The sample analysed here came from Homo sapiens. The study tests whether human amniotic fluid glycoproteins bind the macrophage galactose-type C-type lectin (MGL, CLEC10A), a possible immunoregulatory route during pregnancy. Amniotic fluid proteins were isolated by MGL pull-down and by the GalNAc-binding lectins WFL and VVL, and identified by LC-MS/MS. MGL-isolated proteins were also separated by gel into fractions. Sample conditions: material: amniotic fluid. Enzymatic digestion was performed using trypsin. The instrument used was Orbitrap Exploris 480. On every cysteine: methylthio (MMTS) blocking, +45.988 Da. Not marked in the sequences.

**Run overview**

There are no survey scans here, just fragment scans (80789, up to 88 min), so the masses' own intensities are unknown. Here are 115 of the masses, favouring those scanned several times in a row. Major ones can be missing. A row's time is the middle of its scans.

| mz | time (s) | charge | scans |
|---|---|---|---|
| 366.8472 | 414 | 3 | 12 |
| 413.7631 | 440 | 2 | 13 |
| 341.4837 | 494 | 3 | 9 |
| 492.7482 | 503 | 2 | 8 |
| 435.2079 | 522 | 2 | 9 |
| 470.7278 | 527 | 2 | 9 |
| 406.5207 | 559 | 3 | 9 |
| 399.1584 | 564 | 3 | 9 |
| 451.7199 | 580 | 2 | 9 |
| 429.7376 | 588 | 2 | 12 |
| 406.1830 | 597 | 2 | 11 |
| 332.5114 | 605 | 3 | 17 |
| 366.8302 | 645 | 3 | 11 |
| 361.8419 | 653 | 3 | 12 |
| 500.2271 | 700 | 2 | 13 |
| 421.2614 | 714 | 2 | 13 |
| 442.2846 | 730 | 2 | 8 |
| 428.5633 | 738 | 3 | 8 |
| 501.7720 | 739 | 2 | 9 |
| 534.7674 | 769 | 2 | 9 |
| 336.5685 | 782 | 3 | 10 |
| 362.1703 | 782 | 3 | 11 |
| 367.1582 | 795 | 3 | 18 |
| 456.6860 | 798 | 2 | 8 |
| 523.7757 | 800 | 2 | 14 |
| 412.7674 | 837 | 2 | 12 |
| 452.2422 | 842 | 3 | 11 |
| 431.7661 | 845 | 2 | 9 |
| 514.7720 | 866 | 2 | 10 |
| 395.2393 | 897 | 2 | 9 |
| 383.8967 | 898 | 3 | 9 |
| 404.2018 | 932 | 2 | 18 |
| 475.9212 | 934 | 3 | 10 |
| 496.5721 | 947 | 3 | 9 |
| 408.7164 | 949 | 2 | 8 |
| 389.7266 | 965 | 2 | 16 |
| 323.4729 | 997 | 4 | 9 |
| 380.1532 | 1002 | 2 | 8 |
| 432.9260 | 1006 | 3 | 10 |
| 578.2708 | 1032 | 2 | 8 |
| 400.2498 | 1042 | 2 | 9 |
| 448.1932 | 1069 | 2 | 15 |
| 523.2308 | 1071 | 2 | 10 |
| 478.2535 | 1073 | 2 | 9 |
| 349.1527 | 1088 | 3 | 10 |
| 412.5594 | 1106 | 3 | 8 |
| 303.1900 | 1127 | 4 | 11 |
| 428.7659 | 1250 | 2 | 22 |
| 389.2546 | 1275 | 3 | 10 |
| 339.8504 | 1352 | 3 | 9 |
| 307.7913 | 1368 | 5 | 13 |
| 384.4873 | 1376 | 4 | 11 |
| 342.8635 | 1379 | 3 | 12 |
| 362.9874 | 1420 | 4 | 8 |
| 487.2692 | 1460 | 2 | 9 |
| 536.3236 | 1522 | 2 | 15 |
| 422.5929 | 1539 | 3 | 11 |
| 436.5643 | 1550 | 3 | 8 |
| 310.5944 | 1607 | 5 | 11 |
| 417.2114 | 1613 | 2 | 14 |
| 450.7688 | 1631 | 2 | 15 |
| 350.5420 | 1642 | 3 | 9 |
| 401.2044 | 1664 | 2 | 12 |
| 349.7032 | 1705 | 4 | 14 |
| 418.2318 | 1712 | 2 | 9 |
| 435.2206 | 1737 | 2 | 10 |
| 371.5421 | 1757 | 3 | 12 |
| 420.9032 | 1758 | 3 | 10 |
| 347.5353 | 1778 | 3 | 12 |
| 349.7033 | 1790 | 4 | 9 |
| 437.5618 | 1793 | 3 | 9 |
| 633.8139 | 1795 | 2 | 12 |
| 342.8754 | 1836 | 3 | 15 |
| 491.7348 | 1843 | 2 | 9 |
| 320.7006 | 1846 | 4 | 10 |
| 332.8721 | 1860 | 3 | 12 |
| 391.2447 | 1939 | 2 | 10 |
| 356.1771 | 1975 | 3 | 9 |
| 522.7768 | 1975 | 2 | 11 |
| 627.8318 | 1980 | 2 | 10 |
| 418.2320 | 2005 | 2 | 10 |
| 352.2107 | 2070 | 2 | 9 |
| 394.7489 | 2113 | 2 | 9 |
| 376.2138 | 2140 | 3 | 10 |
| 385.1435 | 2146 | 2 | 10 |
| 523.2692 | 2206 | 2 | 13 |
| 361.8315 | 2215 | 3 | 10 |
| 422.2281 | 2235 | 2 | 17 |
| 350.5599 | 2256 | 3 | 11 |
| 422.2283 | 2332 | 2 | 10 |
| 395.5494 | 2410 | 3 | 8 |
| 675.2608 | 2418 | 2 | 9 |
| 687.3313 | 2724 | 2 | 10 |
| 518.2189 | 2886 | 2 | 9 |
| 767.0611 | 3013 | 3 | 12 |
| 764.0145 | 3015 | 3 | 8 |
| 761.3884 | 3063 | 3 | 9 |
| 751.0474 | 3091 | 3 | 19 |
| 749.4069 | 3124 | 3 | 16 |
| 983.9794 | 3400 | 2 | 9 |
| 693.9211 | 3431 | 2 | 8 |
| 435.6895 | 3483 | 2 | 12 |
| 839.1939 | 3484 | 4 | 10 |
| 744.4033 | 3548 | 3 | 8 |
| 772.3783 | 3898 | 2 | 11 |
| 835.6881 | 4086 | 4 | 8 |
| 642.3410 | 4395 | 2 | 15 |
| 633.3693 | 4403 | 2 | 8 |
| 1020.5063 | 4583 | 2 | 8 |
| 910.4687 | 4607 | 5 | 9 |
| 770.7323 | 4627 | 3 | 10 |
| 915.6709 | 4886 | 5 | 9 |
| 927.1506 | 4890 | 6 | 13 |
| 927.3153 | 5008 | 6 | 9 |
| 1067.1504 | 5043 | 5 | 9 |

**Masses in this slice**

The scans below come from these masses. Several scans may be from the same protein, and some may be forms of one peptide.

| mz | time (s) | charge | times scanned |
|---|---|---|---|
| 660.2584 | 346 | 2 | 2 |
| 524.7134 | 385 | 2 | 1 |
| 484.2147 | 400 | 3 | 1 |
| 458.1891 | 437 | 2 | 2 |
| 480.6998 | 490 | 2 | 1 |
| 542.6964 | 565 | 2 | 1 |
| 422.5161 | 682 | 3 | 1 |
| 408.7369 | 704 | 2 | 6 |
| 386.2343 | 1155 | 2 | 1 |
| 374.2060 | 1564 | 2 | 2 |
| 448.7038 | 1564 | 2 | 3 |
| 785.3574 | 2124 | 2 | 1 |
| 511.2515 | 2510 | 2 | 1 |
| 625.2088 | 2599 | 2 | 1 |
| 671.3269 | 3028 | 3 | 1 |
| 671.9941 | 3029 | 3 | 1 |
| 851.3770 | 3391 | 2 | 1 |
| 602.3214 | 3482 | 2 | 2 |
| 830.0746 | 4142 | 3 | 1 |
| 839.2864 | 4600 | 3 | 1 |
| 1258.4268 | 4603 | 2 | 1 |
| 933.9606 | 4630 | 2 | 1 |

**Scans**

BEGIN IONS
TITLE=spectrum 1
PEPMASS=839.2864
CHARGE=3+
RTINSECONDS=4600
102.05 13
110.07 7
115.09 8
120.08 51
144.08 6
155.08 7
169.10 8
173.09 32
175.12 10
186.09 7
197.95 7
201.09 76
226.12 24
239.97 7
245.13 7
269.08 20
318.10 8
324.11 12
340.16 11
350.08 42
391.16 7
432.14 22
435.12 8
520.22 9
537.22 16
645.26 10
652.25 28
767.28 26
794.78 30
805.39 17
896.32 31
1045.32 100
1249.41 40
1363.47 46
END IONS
Peak annotations:
102.05  immonium E
120.08  immonium F
169.10  internal PA
173.09  a2
175.12  y1
201.09  b2
226.12  internal PQ
245.13  internal FP
318.10  internal PAC
324.11  y2
340.16  internal NPQ
350.08  b3
432.14  internal PACN
537.22  y4
652.25  y5
767.28  y6
794.78  y13^2
896.32  y7
1045.32  y8
1249.41  y10
1363.47  y11
Peptide: AECFPACNPQNGFCEDDNVCR
Estimated confidence: almost certain
From: Protein delta homolog 1 (DLK1, P80370)

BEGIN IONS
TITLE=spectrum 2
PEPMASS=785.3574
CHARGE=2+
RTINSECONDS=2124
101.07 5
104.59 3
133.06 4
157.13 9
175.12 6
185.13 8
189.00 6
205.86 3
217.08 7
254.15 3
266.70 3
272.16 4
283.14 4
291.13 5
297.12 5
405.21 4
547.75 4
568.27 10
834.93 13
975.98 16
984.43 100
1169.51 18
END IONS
Peak annotations:
101.07  immonium Q
157.13  a2
175.12  y1
185.13  b2
217.08  internal SE
254.15  b3-H2O
272.16  b3
283.14  internal GQP
405.21  y3
547.75  y9-H2O^2
568.27  y4
984.43  y8
1169.51  y10
Peptide: ALSEGQPCGIYTER
Estimated confidence: almost certain
From: Insulin-like growth factor-binding protein 3 (IGFBP3, P17936)

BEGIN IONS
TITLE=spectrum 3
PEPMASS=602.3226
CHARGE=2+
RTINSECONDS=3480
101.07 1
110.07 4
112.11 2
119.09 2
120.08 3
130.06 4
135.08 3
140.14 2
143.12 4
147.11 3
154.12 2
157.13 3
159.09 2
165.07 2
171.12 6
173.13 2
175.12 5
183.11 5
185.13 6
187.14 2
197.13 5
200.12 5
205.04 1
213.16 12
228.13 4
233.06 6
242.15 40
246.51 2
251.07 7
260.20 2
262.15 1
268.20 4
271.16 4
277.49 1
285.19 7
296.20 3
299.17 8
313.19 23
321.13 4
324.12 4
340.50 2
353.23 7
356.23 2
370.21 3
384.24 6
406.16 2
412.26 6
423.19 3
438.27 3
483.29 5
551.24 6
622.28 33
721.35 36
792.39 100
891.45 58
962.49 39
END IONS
Peak annotations:
101.07  a2
157.13  internal AL-CO
175.12  y1
185.13  internal AL
228.13  internal QV
242.15  b3
285.19  a4
299.17  internal VAQ
313.19  b4
324.12  y2
370.21  internal AVAQ
406.16  y3-NH3
412.26  b5
423.19  y3
483.29  b6
551.24  y4
622.28  y5
721.35  y6
792.39  y7
891.45  y8
962.49  y9
Peptide: GALAVAVAQVCR
Estimated confidence: almost certain
From: Pulmonary surfactant-associated protein B (SFTPB, P07988)

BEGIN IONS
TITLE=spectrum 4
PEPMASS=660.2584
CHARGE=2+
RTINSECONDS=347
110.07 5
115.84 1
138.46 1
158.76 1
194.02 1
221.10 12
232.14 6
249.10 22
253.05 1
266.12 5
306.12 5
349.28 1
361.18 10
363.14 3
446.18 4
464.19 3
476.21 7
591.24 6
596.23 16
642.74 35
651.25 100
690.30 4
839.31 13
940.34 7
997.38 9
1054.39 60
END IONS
Peak annotations:
110.07  immonium H
232.14  y2
249.10  b2-NH3
266.12  b2
306.12  b3-NH3
361.18  y3
363.14  b4-NH3
464.19  b5-NH3
476.21  y4
591.24  y5
596.23  y11^2
651.25  prec-H2O^2
690.30  y6
839.31  y7
940.34  y8
997.38  y9
1054.39  y10
Peptide: QHGGTCVDDEGR
Estimated confidence: almost certain
From: Protein delta homolog 1 (DLK1, P80370)

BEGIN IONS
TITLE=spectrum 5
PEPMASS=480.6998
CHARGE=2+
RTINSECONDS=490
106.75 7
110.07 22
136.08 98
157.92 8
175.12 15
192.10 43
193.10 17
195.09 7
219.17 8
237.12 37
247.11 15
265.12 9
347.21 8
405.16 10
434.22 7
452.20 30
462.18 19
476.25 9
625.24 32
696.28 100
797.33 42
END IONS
Peak annotations:
136.08  immonium Y
175.12  y1
237.12  a2
247.11  b2-H2O
265.12  b2
347.21  y3
476.25  y4
625.24  y5
696.28  y6
797.33  y7
Peptide: YTACETAR
Estimated confidence: almost certain
From: Prothrombin (F2, P00734)

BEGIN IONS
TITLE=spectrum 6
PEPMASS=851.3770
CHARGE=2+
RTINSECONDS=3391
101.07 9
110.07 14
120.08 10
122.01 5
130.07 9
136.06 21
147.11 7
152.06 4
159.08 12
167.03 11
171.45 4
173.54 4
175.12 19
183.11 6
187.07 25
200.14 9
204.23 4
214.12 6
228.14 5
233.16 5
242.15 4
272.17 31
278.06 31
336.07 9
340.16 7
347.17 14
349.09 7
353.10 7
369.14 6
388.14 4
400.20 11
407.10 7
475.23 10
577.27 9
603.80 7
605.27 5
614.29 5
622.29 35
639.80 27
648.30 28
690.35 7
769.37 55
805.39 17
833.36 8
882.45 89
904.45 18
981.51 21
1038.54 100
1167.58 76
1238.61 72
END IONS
Peak annotations:
101.07  immonium Q
120.08  immonium F
175.12  y1
187.07  b2
278.06  internal CQ
336.07  b3
347.17  y3
407.10  internal ECQ
475.23  y4
605.27  y5-NH3
622.29  y5
769.37  y6
882.45  y7
981.51  y8
1038.54  y9
1167.58  y10
1238.61  y11
Peptide: GECQAEGVLFFQGDR
Estimated confidence: highly likely
From: Hemopexin (HPX, P02790)

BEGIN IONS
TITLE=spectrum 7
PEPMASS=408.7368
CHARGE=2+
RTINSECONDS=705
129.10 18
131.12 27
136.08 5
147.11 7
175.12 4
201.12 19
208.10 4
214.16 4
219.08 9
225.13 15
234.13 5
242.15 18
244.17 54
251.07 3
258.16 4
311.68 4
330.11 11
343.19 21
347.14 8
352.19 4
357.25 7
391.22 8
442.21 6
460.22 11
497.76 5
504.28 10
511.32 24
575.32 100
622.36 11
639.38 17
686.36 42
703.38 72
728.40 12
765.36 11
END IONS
Peak annotations:
129.10  y1-H2O
147.11  y1
214.16  a2
219.08  internal AM[+15.9949]
225.13  b2-NH3
242.15  b2
244.17  y2
347.14  internal QAM[+15.9949]
352.19  y6^2
357.25  y3
442.21  b4-H2O
460.22  b4
504.28  y4
511.32  y5-CH4SO
575.32  y5
639.38  y6-CH4SO
686.36  y6-NH3
703.38  y6
Peptide: IQAM[+15.9949]IPK
Estimated confidence: almost certain
From: Pulmonary surfactant-associated protein B (SFTPB, P07988)

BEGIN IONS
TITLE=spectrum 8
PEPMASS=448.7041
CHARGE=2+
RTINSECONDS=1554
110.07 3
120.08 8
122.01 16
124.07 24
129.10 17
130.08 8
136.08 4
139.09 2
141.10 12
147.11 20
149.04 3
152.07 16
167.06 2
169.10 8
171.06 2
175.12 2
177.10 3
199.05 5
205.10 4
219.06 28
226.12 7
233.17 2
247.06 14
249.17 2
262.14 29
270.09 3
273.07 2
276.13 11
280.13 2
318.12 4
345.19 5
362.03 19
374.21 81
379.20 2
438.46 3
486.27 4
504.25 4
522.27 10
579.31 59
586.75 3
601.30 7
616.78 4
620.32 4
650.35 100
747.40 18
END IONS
Peak annotations:
120.08  immonium F
129.10  y1-H2O
141.10  internal PA-CO
147.11  y1
169.10  internal PA
177.10  internal GF-CO
205.10  internal GF
219.06  a2
226.12  internal PAG
247.06  b2
262.14  y2
276.13  internal AGF
374.21  y7^2
486.27  internal PAGFI
579.31  y5
601.30  internal PAGFID
650.35  y6
747.40  y7
Peptide: CPAGFIDK
Estimated confidence: almost certain
From: Protein delta homolog 1 (DLK1, P80370)

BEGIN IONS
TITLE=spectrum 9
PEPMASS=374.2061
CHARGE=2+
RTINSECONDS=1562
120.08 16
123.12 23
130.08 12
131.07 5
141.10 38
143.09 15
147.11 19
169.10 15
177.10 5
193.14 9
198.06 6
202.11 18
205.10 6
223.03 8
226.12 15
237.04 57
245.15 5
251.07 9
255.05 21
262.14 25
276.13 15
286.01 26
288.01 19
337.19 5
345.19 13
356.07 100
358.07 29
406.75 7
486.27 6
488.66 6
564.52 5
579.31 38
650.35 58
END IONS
Compared with scan 8, this peptide measures about 149.00 Da lighter. The peaks in common include scan 8's y1, y2, y5 and y6.
Peak annotations:
120.08  immonium F
141.10  a2
147.11  y1
169.10  b2
226.12  b3
262.14  y2
276.13  internal AGF
486.27  b5
579.31  y5
650.35  y6
Peptide: PAGFIDK
Estimated confidence: almost certain
From: Protein delta homolog 1 (DLK1, P80370)

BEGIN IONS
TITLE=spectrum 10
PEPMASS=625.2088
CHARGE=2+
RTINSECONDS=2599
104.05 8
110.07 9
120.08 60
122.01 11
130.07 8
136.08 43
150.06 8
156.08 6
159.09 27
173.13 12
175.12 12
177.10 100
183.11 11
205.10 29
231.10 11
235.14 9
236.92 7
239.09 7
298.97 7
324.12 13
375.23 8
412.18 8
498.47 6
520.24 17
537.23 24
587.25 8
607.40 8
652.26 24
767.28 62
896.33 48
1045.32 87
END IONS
Compared with scan 1, the neutral mass is about 1266.43 Da lighter. Shared peaks include that scan's y1, y2, y4, y5, y6, y7 and y8.
Peak annotations:
120.08  immonium F
175.12  y1
177.10  a2
205.10  b2
324.12  y2
537.23  y4
652.26  y5
767.28  y6
896.33  y7
1045.32  y8
Peptide: GFCEDDNVCR
Estimated confidence: almost certain
From: Protein delta homolog 1 (DLK1, P80370)

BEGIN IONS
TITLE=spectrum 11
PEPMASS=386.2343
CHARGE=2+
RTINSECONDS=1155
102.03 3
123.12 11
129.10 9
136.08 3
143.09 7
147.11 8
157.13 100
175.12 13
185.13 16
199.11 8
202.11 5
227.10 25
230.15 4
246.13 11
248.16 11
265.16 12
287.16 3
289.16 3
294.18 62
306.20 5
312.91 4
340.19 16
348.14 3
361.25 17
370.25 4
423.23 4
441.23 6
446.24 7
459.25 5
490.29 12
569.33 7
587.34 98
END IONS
Peak annotations:
129.10  y1-H2O
147.11  y1
157.13  a2
185.13  b2
199.11  internal PE-CO
227.10  internal PE
230.15  y2-H2O
248.16  y2
294.18  y5^2
340.19  internal LPE
361.25  y3
441.23  internal PELT
490.29  y4
569.33  y5-H2O
587.34  y5
Peptide: ALPELTK
Estimated confidence: almost certain
From: Junction plakoglobin (JUP, P14923) (or a close relative)

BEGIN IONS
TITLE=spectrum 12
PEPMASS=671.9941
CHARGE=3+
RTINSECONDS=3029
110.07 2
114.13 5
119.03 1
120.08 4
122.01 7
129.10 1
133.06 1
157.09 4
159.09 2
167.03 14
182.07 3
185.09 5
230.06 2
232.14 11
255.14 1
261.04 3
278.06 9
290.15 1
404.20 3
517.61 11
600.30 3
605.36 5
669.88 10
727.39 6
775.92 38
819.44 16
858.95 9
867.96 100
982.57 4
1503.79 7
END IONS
Peak annotations:
122.01  a1
185.09  internal PS
232.14  y2
261.04  b2-NH3
278.06  b2
605.36  y11^2
669.88  y12^2
727.39  y13^2
775.92  y14^2
819.44  y15^2
858.95  y16-H2O^2
867.96  y16^2
982.57  y9
Peptide: CQPSPDEARPLQALLDGR selected as M+2
Estimated confidence: highly likely
From: Insulin-like growth factor-binding protein 3 (IGFBP3, P17936)

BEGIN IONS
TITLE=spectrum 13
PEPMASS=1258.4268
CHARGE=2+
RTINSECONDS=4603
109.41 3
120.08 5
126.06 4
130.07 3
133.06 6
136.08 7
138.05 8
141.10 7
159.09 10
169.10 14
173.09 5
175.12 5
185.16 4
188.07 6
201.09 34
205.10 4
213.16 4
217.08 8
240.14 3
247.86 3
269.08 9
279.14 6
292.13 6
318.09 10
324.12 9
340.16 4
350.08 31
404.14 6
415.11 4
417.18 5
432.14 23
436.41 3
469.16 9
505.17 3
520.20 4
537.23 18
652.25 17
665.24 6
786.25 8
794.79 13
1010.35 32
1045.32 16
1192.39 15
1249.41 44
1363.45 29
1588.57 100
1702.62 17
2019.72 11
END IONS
The same neutral mass as scan 1, at another charge and at about the same time. Shared peaks include scan 1's y1, y2, y4, y5, y8, y10, y11 and y13^2.
Peak annotations:
120.08  immonium F
141.10  internal PA-CO
169.10  internal PA
173.09  a2
175.12  y1
201.09  b2
205.10  internal GF
318.09  internal PAC
324.12  y2
340.16  internal NPQ
350.08  b3
432.14  internal PACN
520.20  y4-NH3
537.23  y4
652.25  y5
665.24  b6
794.79  y13^2
1010.35  y17^2
1045.32  y8
1192.39  y9
1249.41  y10
1363.45  y11
1588.57  y13
1702.62  y14
2019.72  y17
Peptide: AECFPACNPQNGFCEDDNVCR
Estimated confidence: almost certain
From: Protein delta homolog 1 (DLK1, P80370)

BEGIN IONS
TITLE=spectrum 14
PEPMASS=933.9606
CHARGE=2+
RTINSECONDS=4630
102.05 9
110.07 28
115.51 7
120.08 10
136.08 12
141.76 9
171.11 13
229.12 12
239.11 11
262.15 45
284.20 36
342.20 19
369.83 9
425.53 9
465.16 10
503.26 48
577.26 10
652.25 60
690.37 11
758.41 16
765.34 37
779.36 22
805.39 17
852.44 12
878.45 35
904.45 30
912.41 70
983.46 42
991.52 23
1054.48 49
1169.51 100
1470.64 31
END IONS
Peak annotations:
120.08  immonium F
171.11  b2
229.12  internal LD
262.15  y2
284.20  b3
342.20  internal ILD
503.26  y5
652.25  y6
765.34  y7
912.41  y8
1054.48  y10
1169.51  y11
1470.64  y14
Peptide: GIILDSVDAAFICPGSSR
Estimated confidence: almost certain
From: Hemopexin (HPX, P02790)

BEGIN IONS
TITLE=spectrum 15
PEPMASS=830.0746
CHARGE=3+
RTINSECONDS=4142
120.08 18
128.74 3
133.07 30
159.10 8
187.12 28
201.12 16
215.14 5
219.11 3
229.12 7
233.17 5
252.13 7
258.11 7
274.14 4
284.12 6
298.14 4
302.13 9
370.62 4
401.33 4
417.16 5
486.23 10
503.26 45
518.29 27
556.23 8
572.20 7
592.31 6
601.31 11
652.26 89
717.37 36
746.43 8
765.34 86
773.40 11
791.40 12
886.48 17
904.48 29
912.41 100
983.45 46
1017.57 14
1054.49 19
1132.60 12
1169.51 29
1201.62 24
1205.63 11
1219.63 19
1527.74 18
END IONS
Peak annotations:
120.08  immonium F
201.12  a2
219.11  internal AF
229.12  b2
252.13  y5^2
258.11  internal DAA
284.12  internal DSV-H2O
302.13  internal DSV
417.16  internal DSVD
486.23  y5-NH3
503.26  y5
601.31  b12-H2O^2
652.26  y6
717.37  b14^2
765.34  y7
773.40  b8-H2O
791.40  b8
886.48  b9-H2O
904.48  b9
912.41  y8
983.45  y9
1017.57  b10
1054.49  y10
1132.60  b11
1169.51  y11
1201.62  b12-H2O
1219.63  b12
Peptide: EVGTPHGIILDSVDAAFICPGSSR selected as M+1
Estimated confidence: almost certain
From: Hemopexin (HPX, P02790)

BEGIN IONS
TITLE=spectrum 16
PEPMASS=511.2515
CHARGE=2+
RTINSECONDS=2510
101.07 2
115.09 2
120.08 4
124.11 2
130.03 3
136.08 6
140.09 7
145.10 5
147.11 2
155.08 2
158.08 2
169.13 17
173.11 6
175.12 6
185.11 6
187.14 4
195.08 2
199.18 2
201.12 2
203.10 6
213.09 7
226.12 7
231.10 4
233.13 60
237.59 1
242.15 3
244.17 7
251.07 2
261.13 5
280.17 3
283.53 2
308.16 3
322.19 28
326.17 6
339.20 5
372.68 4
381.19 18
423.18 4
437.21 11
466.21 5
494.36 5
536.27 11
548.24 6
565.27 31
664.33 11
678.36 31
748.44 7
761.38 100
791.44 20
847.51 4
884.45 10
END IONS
Peak annotations:
101.07  immonium Q
175.12  y1
226.12  internal PQ
233.13  a2
242.15  internal QL
261.13  b2
372.68  y6-NH3^2
381.19  y6^2
423.18  y3
536.27  y4
664.33  y5
761.38  y6
Peptide: M[+15.9949]LPQLVCR
Estimated confidence: highly likely
From: Pulmonary surfactant-associated protein B (SFTPB, P07988)
Looks chimeric with: ETLLQDFR (2+, m/z 511.27): b2 231.10, y2 322.19, y3 437.21, y4 565.27, y5 678.36, y6 791.44

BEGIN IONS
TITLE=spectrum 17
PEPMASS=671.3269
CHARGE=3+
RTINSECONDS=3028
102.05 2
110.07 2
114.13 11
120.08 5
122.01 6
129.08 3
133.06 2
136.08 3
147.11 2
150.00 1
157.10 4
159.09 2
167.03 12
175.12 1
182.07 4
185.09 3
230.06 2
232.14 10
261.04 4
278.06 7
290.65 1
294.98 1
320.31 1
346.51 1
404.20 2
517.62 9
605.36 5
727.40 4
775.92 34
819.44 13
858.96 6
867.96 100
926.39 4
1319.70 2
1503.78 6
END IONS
Peak annotations:
102.05  immonium E
122.01  a1
175.12  y1
185.09  internal PS
232.14  y2
261.04  b2-NH3
278.06  b2
605.36  y11^2
727.40  y13^2
775.92  y14^2
819.44  y15^2
858.96  y16-H2O^2
867.96  y16^2
Peptide: CQPSPDEARPLQALLDGR
Estimated confidence: highly likely
From: Insulin-like growth factor-binding protein 3 (IGFBP3, P17936)

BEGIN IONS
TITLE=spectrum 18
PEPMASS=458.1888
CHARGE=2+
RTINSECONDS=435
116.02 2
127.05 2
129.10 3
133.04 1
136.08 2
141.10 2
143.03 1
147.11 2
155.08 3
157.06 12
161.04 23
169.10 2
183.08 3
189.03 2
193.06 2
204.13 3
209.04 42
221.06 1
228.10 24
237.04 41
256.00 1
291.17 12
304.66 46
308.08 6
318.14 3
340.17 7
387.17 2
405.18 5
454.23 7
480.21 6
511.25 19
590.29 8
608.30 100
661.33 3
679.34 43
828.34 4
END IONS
Peak annotations:
136.08  immonium Y
141.10  internal AP-CO
147.11  y1
155.08  internal PG
169.10  internal AP
204.13  y2
209.04  a2
237.04  b2
291.17  y3
304.66  y6^2
318.14  internal PGY
340.17  y7^2
405.18  internal PGYS
454.23  y4
511.25  y5
590.29  y6-H2O
608.30  y6
661.33  y7-H2O
679.34  y7
828.34  y8
Peptide: SCAPGYSGK
Estimated confidence: almost certain
From: Protein delta homolog 1 (DLK1, P80370)

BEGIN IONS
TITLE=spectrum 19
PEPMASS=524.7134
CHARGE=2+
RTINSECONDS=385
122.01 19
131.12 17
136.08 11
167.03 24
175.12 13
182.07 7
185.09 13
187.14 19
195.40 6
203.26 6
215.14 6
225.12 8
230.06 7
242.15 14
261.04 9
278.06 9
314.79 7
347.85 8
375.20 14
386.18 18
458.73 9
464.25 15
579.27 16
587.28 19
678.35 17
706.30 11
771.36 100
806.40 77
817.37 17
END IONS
Relative to scan 17, the neutral mass is about 963.55 Da lighter. The peaks in common include that scan's b2 and y1. Shifted by that mass, divided by the ion's charge: scan 17's y16^2 to 386.18 (y7^2 here).
Peak annotations:
122.01  a1
175.12  y1
261.04  b2-NH3
278.06  b2
375.20  y3
386.18  y7^2
587.28  y5
771.36  y7
Peptide: CQPSPDEAR
Estimated confidence: almost certain
From: Insulin-like growth factor-binding protein 3 (IGFBP3, P17936)

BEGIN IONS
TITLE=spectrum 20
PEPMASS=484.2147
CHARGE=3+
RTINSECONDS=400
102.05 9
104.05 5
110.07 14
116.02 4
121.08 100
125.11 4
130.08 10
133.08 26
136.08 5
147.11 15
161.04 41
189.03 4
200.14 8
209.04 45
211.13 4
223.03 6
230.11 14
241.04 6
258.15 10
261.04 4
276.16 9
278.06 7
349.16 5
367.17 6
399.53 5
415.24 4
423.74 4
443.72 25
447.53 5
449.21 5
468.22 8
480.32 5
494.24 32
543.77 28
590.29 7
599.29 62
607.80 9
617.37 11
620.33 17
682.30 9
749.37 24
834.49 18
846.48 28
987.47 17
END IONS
Peak annotations:
110.07  immonium H
147.11  y1
209.04  a2
258.15  y2-H2O
276.16  y2
278.06  internal CQ
443.72  y8^2
494.24  y9^2
543.77  y10^2
599.29  y11-NH3^2
607.80  y11^2
620.33  y6
682.30  y12^2
749.37  y7
987.47  y9
Peptide: SCQVTHEGSTVEK
Estimated confidence: almost certain
From: Immunoglobulin lambda-1 light chain (P0DOX8) (or a close relative)

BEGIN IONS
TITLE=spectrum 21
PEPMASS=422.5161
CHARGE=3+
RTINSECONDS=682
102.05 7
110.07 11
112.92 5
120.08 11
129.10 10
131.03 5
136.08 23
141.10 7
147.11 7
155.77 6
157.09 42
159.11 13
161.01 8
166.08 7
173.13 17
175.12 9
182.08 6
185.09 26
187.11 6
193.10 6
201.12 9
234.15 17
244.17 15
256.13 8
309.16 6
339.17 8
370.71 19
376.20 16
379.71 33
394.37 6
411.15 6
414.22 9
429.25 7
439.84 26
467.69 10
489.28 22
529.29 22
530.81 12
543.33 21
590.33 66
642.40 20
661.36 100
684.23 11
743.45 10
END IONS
Peak annotations:
110.07  immonium H
129.10  y1-H2O
147.11  y1
166.08  y3-H2O^2
234.15  y2
411.15  y7^2
467.69  y8^2
684.23  y6
Peptide: GSSVIHCDADSK selected as M+1
Estimated confidence: more likely than not
From: C4b-binding protein alpha chain (C4BPA, P04003), if the peptide is right

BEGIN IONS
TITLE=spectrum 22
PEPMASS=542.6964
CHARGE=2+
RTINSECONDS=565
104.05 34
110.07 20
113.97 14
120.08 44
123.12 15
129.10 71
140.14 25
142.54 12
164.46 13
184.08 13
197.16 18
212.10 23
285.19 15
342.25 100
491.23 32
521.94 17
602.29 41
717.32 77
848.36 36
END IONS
Peak annotations:
104.05  immonium M
602.29  y6
717.32  y7
848.36  y8
Peptide: CSMDDSAGPR
Estimated confidence: highly likely
From: Pulmonary surfactant-associated protein B (SFTPB, P07988)

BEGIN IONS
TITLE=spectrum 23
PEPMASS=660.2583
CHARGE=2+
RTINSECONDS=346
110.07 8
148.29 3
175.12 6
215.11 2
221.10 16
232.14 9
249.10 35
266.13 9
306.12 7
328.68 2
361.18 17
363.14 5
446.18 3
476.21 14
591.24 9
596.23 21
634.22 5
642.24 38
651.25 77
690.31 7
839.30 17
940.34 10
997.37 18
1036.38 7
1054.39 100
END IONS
Same precursor as scan 4 and at about the same time. Recurring here: scan 4's y4, y5, y6, y7, y8, y9, y10 and y11^2.
Peak annotations:
110.07  immonium H
175.12  y1
215.11  y2-NH3
232.14  y2
249.10  b2-NH3
266.13  b2
306.12  b3-NH3
361.18  y3
363.14  b4-NH3
476.21  y4
591.24  y5
596.23  y11^2
651.25  prec-H2O^2
690.31  y6
839.30  y7
940.34  y8
997.37  y9
1036.38  y10-H2O
1054.39  y10
Peptide: QHGGTCVDDEGR
Estimated confidence: almost certain
From: Protein delta homolog 1 (DLK1, P80370)

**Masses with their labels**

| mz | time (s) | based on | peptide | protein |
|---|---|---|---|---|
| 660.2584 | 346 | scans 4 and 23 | QHGGTCVDDEGR | DLK1 |
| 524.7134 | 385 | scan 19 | CQPSPDEAR | IGFBP3 |
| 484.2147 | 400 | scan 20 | SCQVTHEGSTVEK | Immunoglobulin lambda-1 light chain (P0DOX8) (or a close relative) |
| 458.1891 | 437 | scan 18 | SCAPGYSGK | DLK1 |
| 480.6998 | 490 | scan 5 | YTACETAR | F2 |
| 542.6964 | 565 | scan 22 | CSMDDSAGPR | SFTPB |
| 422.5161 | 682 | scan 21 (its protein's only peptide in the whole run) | GSSVIHCDADSK selected as M+1 (uncertain) | C4BPA, if the peptide is right (rests on one peptide) |
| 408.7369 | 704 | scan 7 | IQAM[+15.9949]IPK | SFTPB |
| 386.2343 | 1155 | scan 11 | ALPELTK | JUP (or a close relative) |
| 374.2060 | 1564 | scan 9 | PAGFIDK | DLK1 |
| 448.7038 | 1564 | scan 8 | CPAGFIDK | DLK1 |
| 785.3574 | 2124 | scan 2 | ALSEGQPCGIYTER | IGFBP3 |
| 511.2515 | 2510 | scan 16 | M[+15.9949]LPQLVCR | SFTPB |
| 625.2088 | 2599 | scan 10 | GFCEDDNVCR | DLK1 |
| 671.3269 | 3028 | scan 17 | CQPSPDEARPLQALLDGR | IGFBP3 |
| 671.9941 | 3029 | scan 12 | CQPSPDEARPLQALLDGR selected as M+2 | IGFBP3 |
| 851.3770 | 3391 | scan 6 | GECQAEGVLFFQGDR | HPX |
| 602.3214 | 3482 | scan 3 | GALAVAVAQVCR | SFTPB |
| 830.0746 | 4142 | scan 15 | EVGTPHGIILDSVDAAFICPGSSR selected as M+1 | HPX |
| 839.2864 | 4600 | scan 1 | AECFPACNPQNGFCEDDNVCR | DLK1 |
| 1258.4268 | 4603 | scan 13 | AECFPACNPQNGFCEDDNVCR | DLK1 |
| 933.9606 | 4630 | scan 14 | GIILDSVDAAFICPGSSR | HPX |

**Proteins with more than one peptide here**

- Scans 1, 4, 8, 9, 10, 13, 18 and 23: 6 peptides of Protein delta homolog 1 (DLK1, P80370). These scans cover residues 24-44, 114-122, 139-150 and 196-203 of its 383 residues.
- Scans 2, 12, 17 and 19: 3 peptides of Insulin-like growth factor-binding protein 3 (IGFBP3, P17936). These scans cover residues 74-87 and 94-111 of its 291 residues.
- Scans 3, 7, 16 and 22: 4 peptides of Pulmonary surfactant-associated protein B (SFTPB, P07988). These scans cover residues 218-236, 265-272 and 277-286 of its 381 residues.
- Scans 6, 14 and 15: 3 peptides of Hemopexin (HPX, P02790). These scans cover residues 152-166 and 348-371 of its 462 residues.